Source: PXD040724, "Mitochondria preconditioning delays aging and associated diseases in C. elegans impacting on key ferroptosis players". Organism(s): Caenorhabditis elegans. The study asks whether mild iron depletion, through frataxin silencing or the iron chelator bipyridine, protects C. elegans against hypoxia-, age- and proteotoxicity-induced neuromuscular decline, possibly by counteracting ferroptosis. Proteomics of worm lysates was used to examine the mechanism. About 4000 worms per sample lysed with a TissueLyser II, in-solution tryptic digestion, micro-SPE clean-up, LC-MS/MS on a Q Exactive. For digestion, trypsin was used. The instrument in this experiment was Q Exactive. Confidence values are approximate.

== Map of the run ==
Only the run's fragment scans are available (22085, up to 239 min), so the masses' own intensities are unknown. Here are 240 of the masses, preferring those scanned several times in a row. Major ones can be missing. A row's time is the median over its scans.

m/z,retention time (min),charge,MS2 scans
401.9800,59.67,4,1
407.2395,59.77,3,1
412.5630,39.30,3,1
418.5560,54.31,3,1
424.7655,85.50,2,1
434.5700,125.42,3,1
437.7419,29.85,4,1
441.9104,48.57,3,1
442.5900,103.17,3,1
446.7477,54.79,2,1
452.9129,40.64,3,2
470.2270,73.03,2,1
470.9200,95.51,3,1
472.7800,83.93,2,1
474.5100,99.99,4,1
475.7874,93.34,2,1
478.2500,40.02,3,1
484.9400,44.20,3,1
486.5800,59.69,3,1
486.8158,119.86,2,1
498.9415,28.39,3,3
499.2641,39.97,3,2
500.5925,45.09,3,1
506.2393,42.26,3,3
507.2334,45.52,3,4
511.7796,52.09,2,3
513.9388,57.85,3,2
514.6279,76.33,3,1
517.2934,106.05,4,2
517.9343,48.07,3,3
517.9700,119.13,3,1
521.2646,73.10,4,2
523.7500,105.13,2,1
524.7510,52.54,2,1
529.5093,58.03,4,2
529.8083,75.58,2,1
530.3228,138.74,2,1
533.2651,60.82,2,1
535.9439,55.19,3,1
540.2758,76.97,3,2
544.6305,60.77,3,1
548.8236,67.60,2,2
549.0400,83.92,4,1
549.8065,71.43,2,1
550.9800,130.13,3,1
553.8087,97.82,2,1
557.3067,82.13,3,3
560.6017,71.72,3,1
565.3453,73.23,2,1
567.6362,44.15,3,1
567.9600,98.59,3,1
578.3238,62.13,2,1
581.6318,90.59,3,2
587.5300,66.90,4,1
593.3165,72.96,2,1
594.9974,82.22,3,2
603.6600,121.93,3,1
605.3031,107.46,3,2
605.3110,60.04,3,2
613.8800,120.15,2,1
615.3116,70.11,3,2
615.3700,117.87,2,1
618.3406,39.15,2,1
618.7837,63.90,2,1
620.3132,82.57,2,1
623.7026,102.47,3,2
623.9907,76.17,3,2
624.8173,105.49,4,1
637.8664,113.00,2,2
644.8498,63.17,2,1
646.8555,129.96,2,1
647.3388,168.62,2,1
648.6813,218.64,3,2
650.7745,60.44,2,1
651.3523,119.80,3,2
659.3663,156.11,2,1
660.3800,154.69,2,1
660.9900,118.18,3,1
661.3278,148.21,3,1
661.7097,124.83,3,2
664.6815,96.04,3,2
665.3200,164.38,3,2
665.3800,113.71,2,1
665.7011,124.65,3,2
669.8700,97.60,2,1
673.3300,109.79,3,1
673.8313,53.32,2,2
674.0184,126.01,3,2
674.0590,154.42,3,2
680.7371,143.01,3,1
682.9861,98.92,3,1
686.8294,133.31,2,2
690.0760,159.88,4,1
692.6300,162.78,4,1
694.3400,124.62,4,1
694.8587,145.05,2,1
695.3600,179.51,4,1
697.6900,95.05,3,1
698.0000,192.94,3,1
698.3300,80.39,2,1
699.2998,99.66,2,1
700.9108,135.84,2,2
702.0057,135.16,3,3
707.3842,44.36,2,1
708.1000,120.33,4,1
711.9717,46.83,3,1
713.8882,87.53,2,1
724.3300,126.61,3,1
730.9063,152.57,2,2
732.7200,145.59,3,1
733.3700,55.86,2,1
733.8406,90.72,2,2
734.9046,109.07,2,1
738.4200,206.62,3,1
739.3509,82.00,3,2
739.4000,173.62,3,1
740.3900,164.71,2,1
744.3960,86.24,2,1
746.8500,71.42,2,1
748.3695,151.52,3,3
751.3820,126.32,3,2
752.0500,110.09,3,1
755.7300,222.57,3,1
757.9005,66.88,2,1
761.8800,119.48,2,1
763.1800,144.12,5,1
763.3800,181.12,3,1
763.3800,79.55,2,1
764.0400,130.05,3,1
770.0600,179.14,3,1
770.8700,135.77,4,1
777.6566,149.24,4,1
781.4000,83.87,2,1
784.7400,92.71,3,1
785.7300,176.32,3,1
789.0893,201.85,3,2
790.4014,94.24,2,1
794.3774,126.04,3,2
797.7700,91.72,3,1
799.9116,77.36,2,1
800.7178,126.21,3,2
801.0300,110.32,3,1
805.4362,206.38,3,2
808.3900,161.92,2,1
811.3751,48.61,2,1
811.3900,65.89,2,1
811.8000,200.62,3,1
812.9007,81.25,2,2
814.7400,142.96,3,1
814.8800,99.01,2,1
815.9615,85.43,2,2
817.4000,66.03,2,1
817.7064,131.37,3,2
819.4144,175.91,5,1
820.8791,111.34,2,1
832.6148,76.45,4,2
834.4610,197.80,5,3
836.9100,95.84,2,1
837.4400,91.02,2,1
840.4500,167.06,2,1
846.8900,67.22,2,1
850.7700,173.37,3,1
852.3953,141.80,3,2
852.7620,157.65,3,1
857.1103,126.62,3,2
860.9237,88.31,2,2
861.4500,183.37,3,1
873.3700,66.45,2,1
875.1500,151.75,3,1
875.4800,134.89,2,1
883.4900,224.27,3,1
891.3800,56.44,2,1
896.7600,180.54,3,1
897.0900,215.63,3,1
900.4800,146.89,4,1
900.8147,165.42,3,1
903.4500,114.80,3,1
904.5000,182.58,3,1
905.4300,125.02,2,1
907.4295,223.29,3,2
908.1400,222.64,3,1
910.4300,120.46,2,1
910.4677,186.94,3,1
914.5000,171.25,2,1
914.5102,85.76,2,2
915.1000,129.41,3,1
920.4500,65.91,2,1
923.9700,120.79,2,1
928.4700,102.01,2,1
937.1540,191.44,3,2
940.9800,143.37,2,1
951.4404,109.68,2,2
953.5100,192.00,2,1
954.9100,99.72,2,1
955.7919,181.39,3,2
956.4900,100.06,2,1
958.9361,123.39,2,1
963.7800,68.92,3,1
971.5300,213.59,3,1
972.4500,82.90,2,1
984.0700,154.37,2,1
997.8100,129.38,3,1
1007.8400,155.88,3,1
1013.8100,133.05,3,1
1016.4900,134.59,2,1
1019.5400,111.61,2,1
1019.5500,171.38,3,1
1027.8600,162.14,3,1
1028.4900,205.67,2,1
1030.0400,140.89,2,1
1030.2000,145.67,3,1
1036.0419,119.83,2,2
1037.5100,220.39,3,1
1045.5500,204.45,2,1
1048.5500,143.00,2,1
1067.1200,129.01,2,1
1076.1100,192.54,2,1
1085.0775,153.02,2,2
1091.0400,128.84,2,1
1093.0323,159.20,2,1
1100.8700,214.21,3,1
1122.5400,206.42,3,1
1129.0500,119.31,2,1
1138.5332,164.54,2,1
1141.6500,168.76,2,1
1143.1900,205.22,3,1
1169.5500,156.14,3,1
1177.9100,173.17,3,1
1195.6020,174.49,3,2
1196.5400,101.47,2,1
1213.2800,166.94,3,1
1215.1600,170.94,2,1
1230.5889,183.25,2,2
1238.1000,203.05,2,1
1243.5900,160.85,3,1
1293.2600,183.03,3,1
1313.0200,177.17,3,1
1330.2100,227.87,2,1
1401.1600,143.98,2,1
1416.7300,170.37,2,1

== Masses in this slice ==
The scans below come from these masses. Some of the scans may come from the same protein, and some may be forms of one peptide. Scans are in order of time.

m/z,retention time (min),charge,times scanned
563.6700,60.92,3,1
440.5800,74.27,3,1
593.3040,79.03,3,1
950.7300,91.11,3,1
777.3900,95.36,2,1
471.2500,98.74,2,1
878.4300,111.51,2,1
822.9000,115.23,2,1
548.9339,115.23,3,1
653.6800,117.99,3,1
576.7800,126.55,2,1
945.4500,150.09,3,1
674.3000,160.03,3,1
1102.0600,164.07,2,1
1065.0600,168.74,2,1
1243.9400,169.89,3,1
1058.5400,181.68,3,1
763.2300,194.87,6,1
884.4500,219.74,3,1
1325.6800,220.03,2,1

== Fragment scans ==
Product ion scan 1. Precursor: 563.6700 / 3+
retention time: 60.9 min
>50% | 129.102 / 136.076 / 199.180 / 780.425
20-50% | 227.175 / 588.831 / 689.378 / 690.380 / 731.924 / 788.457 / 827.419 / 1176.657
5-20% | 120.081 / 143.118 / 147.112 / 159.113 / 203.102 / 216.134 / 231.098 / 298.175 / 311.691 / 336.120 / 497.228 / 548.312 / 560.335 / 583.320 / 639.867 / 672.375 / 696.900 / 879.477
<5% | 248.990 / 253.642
Peak assignments:
129.102: y1-H2O
136.076: imm Y
147.112: y1
199.180: a2
216.134: int. SK
227.175: b2
298.175: int. PSL
336.120: int. YGD
560.335: y5
588.831: y11^2+
731.924: y14^2+
780.425: y7
788.457: y15^2+
879.477: y8
1176.657: y11
Leading candidate: LLASKPSLVGYGDIKK
Conf.: probable

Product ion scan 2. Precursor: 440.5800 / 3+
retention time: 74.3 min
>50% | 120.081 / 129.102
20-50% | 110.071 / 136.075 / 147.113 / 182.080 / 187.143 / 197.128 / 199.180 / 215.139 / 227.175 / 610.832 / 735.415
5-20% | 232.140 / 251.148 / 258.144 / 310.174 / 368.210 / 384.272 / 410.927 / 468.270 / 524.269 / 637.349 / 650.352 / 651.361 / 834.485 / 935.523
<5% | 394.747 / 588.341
Peak assignments:
120.081: imm F
129.102: a2
187.143: int. IT-CO
197.128: int. IT-H2O
215.139: int. IT
232.140: y2
368.210: y6^2+
468.270: y8^2+
588.341: y5
610.832: y11^2+
735.415: y6
834.485: y7
935.523: y8
Leading candidate: VGDITVFKVEGR
Conf.: secure

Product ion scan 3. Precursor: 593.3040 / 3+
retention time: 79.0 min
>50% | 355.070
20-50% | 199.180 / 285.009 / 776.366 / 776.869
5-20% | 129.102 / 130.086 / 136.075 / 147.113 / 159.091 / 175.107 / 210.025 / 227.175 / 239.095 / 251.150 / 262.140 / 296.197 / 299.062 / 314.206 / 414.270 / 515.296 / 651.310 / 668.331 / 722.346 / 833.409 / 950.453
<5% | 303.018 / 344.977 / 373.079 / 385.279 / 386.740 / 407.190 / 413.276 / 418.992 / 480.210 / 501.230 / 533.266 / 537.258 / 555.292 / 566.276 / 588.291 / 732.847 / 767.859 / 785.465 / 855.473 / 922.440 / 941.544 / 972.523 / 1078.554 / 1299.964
Peak assignments:
129.102: y1-H2O
130.086: y1-NH3
147.113: y1
199.180: a2
227.175: b2
262.140: y2
296.197: b3-H2O
314.206: b3
537.258: y4
555.292: b11-H2O^2+
651.310: y5
668.331: y12^2+
722.346: y6
732.847: y13^2+
767.859: y14-NH3^2+
776.366: y14^2+
776.869: y14^2+ isotope
950.453: y8
1078.554: y9
Leading candidate: LLSEGAEKDLANFQDK
Conf.: secure

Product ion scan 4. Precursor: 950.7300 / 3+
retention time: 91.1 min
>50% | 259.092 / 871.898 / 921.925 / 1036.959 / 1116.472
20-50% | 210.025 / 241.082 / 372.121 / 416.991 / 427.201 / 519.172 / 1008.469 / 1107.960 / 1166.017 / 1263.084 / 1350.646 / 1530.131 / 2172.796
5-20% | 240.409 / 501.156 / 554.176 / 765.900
Peak assignments:
241.082: int. EE-H2O
259.092: int. EE
372.121: b3-H2O
427.201: y3
501.156: b4-H2O
519.172: b4
921.925: y15^2+
1107.960: y19-NH3^2+
1116.472: y19^2+
1166.017: y20^2+
1350.646: y11
Leading candidate: EMEEVC(+57.02)GGDTPYMSTNELLEHHDR selected as M+1
Conf.: uncertain

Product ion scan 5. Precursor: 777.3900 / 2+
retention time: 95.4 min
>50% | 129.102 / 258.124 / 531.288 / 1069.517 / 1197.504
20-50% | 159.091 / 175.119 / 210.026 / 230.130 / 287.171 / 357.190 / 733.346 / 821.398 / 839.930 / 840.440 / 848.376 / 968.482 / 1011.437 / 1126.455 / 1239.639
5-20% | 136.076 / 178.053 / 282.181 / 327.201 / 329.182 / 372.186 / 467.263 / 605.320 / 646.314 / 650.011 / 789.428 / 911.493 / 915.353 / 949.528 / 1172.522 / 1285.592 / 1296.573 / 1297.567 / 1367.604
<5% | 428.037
Peak assignments:
175.119: y1
327.201: int. GVGI
372.186: b5
467.263: b6-H2O
605.320: y5
821.398: y7
968.482: y8
1069.517: y9
1239.639: y11
Leading candidate: ASGVGITFSESTLER
Conf.: secure

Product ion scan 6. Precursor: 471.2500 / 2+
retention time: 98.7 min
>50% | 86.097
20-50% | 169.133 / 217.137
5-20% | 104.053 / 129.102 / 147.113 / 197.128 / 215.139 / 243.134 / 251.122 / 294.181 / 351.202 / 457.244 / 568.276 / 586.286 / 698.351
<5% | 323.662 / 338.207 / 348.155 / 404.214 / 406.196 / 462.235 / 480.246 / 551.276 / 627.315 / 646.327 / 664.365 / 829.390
Peak assignments:
86.097: imm L/I
129.102: y1-H2O
147.113: y1
215.139: a2
243.134: b2
294.181: y2
338.207: b3-H2O
406.196: int. LEY
457.244: y3
568.276: y4-H2O
586.286: y4
Leading candidate: ELLEYFK
Conf.: secure
Probably co-isolated: LMAFEFGK (2+, m/z 471.74): y3 351.202, y4 480.246, y5 627.315, y6 698.351, y7 829.390

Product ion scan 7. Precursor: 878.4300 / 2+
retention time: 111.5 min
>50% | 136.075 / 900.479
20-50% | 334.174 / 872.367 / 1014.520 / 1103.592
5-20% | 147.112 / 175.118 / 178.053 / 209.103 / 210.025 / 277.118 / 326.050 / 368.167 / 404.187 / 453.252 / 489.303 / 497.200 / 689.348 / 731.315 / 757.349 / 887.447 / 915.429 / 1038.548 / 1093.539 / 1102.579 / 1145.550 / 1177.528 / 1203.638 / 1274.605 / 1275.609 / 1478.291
Peak assignments:
136.075: imm Y
147.112: y1
277.118: int. FE
334.174: b3
489.303: y4
497.200: int. GYFE
900.479: y8
1014.520: y9
1145.550: y10
1274.605: y11
1275.609: y11 isotope
Leading candidate: LGYFEMNPENATQLK selected as M+1
Conf.: secure

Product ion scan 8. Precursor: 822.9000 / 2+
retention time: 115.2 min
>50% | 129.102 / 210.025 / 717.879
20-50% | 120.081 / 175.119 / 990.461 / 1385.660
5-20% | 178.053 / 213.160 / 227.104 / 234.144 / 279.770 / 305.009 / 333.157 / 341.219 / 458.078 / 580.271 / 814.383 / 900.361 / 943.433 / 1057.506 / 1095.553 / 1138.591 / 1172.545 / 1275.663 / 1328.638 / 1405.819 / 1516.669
Peak assignments:
120.081: imm F
175.119: y1
814.383: parent-NH3^2+
1057.506: y8
1172.545: y9
1328.638: y11
1385.660: y12
1516.669: y13
Leading candidate: KMGGVDFSMQFLER
Conf.: probable

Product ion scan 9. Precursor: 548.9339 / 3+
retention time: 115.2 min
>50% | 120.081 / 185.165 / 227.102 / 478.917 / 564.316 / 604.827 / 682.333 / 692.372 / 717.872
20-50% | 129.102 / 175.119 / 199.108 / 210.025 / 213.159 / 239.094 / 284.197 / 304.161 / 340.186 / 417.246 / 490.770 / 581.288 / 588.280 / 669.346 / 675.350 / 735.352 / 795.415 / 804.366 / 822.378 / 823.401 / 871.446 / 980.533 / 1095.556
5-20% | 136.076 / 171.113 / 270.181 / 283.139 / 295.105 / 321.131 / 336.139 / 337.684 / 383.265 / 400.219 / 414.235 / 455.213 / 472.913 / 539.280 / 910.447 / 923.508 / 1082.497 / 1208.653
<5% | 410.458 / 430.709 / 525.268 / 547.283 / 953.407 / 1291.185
Peak assignments:
120.081: imm F
175.119: y1
304.161: y2
337.684: y5-H2O^2+
400.219: y3-NH3
417.246: y3
547.283: y4-NH3
564.316: y4
588.280: b6
675.350: y5-NH3
692.372: y5
735.352: b7
804.366: b8-H2O
822.378: b8
823.401: y6
910.447: y7
953.407: b9
Leading candidate: KMGGVDFSMQFLER
Conf.: secure

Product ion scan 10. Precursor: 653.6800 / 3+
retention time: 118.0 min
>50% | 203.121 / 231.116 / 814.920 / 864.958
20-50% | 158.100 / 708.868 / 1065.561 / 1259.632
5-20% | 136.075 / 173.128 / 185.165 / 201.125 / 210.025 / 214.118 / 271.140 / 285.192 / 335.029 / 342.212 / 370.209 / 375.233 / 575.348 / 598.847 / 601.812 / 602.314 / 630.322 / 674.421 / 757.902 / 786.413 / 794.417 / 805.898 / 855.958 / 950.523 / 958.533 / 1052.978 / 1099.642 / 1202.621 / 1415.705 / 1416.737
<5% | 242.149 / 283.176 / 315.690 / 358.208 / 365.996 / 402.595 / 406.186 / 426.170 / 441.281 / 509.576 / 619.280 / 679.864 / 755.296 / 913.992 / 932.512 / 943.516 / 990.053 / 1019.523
Peak assignments:
173.128: int. SI-CO
201.125: int. SI
203.121: a2
214.118: int. VGG
231.116: b2
271.140: int. GGVG
358.208: y3-NH3
375.233: y3
575.348: y5
601.812: y10^2+
602.314: y10^2+ isotope
630.322: y11^2+
674.421: y6
679.864: y12^2+
757.902: y14^2+
786.413: y15^2+
814.920: y16^2+
855.958: y17-NH3^2+
913.992: y18^2+
932.512: y8-H2O
950.523: y8
1065.561: y9
1202.621: y10
1259.632: y11
1415.705: y13
Leading candidate: MVVGGVGVGHDEFVSIISR selected as M+1
Conf.: secure

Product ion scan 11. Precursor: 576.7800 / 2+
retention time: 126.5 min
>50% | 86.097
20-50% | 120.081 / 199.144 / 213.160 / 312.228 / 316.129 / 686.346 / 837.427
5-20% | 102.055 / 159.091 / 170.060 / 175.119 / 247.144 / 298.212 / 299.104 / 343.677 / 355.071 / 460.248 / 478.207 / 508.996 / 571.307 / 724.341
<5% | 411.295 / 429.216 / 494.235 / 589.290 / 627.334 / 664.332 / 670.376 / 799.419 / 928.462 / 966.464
Peak assignments:
86.097: imm L/I
102.055: imm E
120.081: imm F
159.091: imm W
175.119: y1
247.144: int. FV
316.129: b2
429.216: b3
478.207: y4
724.341: y6
837.427: y7
966.464: y8
Leading candidate: WEIFVMGDR
Conf.: secure

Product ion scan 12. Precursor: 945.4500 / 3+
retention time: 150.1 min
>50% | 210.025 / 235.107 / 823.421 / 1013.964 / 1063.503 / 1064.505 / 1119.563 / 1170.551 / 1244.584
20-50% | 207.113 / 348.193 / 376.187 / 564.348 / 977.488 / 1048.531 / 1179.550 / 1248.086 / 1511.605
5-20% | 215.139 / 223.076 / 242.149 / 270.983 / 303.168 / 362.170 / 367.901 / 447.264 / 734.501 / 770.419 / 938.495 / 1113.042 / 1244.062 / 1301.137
Peak assignments:
207.113: a2
235.107: b2
348.193: b3
362.170: int. FDV
376.187: int. LFD
564.348: y4
938.495: y7
1013.964: y17^2+
1063.503: y18^2+
1113.042: y19^2+
1170.551: y20^2+
1244.062: y21^2+
Leading candidate: SFLFDVVSNSYNGHDVDKMDYLLR
Conf.: probable

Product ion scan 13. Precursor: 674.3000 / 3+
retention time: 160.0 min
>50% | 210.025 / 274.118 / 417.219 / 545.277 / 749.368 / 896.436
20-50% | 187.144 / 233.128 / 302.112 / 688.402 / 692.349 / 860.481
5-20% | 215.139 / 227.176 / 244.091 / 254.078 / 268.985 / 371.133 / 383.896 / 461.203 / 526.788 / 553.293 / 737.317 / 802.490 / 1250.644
Peak assignments:
274.118: a2
302.112: b2
371.133: b3-H2O
417.219: y4
461.203: int. PYEA
545.277: y5
692.349: y6
737.317: int. PYEAEF
749.368: y7
896.436: y8
Leading candidate: DWSFPYEAEFGFQGGQR
Conf.: probable

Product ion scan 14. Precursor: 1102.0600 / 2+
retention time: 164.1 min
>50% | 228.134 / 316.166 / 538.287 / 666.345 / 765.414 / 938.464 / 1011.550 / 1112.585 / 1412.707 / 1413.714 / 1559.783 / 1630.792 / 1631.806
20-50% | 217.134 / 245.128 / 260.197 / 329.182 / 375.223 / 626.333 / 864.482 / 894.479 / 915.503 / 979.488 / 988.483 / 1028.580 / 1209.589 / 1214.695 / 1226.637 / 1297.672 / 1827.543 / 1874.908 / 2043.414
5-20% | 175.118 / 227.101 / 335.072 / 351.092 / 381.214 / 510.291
Peak assignments:
217.134: int. PF-CO
228.134: b2
245.128: int. PF
260.197: y2
316.166: int. PFA
329.182: b3
375.223: y3
538.287: y4
626.333: b6-H2O
666.345: y5
765.414: y6
864.482: y7
979.488: y17-H2O^2+
1011.550: y8
1226.637: y10
1297.672: y11
1412.707: y12
1413.714: y12 isotope
1559.783: y13
Leading candidate: LNTPFAFDANTFVVQYDIK
Conf.: secure

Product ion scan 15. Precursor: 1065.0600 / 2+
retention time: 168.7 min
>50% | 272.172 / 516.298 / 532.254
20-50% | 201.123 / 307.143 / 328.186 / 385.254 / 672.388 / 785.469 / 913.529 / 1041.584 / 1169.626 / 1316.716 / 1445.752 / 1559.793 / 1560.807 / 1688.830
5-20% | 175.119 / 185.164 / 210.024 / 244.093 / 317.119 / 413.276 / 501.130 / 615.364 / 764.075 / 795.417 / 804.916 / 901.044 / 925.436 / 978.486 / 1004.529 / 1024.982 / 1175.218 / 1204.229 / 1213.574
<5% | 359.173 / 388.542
Peak assignments:
175.119: y1
185.164: a2
244.093: int. EN
272.172: y2
328.186: b3
385.254: y3
516.298: y4
532.254: int. FQQQ
615.364: y5
672.388: y6
785.469: y7
913.529: y8
1041.584: y9
1169.626: y10
1316.716: y11
1445.752: y12
1559.793: y13
1560.807: y13 isotope
1688.830: y14
Leading candidate: LVDIENEFQQQLGVMIPR
Conf.: secure

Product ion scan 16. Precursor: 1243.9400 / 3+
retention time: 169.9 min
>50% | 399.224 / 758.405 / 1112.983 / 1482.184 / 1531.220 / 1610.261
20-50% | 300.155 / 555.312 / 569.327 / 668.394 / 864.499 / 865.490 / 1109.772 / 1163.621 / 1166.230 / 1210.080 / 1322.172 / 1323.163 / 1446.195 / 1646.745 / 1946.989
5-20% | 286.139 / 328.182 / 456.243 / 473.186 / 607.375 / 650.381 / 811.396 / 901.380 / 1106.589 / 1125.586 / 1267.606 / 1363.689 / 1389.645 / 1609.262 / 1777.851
Peak assignments:
286.139: int. DLG
300.155: int. ALD
399.224: b4
456.243: int. EKPT
473.186: int. DEDL
569.327: b6
650.381: b7-H2O
668.394: b7
758.405: y7
1210.080: y21^2+
1389.645: y12-NH3
1446.195: y25^2+
1531.220: y27^2+
1609.262: y29^2+
1646.745: y14-NH3
1946.989: y17
Leading candidate: VALDLGVVADEDLIDEDGLLQEEDFEKPTGDQLK selected as M+1
Conf.: uncertain

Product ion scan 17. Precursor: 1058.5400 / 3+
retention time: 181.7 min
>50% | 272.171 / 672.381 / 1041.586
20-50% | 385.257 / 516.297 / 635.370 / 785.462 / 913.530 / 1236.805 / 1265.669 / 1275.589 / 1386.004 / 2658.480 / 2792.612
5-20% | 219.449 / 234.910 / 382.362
Peak assignments:
272.171: y2
385.257: y3
516.297: y4
672.381: y6
785.462: y7
913.530: y8
1041.586: y9
Leading candidate: VATNPNFDGKLVDIENEFQQQLGVMIPR selected as M+1
Conf.: uncertain
Runners-up: VATNPNFDGKLVDIEN(+0.98)EFQQQLGVMIPR (outside chance); VATN(+0.98)PNFDGKLVDIENEFQQQLGVMIPR (outside chance); VATNPN(+0.98)FDGKLVDIENEFQQQLGVMIPR (outside chance)
A deamidated peptide is hard to tell from a heavier isotope of the unmodified one.

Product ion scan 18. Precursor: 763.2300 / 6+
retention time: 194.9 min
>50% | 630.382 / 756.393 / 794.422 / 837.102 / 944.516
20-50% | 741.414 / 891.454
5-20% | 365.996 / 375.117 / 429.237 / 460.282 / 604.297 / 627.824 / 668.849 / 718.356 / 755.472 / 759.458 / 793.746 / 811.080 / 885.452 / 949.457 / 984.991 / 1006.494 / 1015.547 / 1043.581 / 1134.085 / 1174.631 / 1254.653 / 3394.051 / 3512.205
Peak assignments: none
Leading candidate: none found

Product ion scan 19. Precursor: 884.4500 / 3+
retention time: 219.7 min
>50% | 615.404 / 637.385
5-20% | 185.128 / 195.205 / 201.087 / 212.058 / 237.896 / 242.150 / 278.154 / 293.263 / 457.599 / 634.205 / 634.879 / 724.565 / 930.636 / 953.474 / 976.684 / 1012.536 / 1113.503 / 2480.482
Peak assignments:
185.128: b2
278.154: y2
953.474: y8
1012.536: b9
1113.503: y9
Leading candidate: AIIQVQETELLAEVC(+57.02)NTVFDVMK selected as M+1
Conf.: uncertain

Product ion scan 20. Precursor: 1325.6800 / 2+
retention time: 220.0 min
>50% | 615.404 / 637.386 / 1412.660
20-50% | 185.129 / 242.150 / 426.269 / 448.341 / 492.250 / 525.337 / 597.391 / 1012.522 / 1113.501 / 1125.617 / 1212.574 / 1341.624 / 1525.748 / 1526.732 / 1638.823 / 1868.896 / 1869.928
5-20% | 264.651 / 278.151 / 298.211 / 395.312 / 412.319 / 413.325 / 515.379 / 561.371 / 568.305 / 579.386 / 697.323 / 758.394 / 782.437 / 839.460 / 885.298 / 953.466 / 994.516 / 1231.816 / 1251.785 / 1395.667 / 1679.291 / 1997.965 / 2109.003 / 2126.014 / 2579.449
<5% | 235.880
Peak assignments:
185.129: b2
242.150: int. IQ
278.151: y2
298.211: b3
426.269: b4
492.250: y4
525.337: b5
782.437: b7
953.466: y8
994.516: b9-H2O
1012.522: b9
1113.501: y9
1125.617: b10
1212.574: y10
1341.624: y11
1412.660: y12
1525.748: y13
1638.823: y14
1868.896: y16
1997.965: y17
2109.003: y18-NH3
2126.014: y18
Leading candidate: AIIQVQETELLAEVC(+57.02)NTVFDVMK
Conf.: secure

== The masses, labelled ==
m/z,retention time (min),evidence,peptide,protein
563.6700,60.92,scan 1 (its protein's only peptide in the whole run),LLASKPSLVGYGDIKK,mppa-1 (rests on one peptide)
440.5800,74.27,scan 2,VGDITVFKVEGR,sec-11
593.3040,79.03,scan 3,LLSEGAEKDLANFQDK,cnx-1
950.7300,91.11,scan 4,EMEEVC(+57.02)GGDTPYMSTNELLEHHDR selected as M+1 (uncertain),"atln-1, if the peptide is right"
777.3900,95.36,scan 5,ASGVGITFSESTLER,sahd-1
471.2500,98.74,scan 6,ELLEYFK,atln-1
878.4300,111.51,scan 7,LGYFEMNPENATQLK selected as M+1,sahd-1
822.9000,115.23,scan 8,KMGGVDFSMQFLER,atln-1
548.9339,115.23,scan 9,KMGGVDFSMQFLER,atln-1
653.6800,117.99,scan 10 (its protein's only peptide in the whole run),MVVGGVGVGHDEFVSIISR selected as M+1,mppa-1 (rests on one peptide)
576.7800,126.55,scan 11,WEIFVMGDR,sahd-1
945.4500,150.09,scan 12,SFLFDVVSNSYNGHDVDKMDYLLR,sahd-1
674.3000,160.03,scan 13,DWSFPYEAEFGFQGGQR,atln-1
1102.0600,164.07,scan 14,LNTPFAFDANTFVVQYDIK,cnx-1
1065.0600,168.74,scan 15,LVDIENEFQQQLGVMIPR,atln-1
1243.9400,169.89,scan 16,VALDLGVVADEDLIDEDGLLQEEDFEKPTGDQLK selected as M+1 (uncertain),"T20B12.7, if the peptide is right"
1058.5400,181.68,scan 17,VATNPNFDGKLVDIENEFQQQLGVMIPR selected as M+1 (uncertain),atln-1
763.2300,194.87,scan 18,not assigned,-
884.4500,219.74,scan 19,AIIQVQETELLAEVC(+57.02)NTVFDVMK selected as M+1 (uncertain),"T20B12.7, if the peptide is right"
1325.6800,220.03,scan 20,AIIQVQETELLAEVC(+57.02)NTVFDVMK,T20B12.7

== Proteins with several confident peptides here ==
- Scans 1 and 10: 2 peptides of Mitochondrial-processing peptidase subunit alpha (mppa-1, Q95XN2). These scans cover residues 240-258 and 478-493 of its 514 residues.
- Scans 3 and 14: 2 peptides of Calnexin (cnx-1, P34652). These scans cover residues 127-145 and 159-174 of its 619 residues.
- Scans 5, 7, 11 and 12: 4 peptides of Deoxynucleoside triphosphate triphosphohydrolase sahd-1 (sahd-1, Q09374). These scans cover residues 241-264, 268-282, 410-424 and 523-531 of its 587 residues.
- Scans 6, 8, 9, 13, 15 and 17: 5 peptides of GB1/RHD3-type G domain-containing protein (atln-1, Q9BMU4). These scans cover residues 229-245, 287-314, 335-341 and 418-431 of its 573 residues. Scan 4 may belong here too.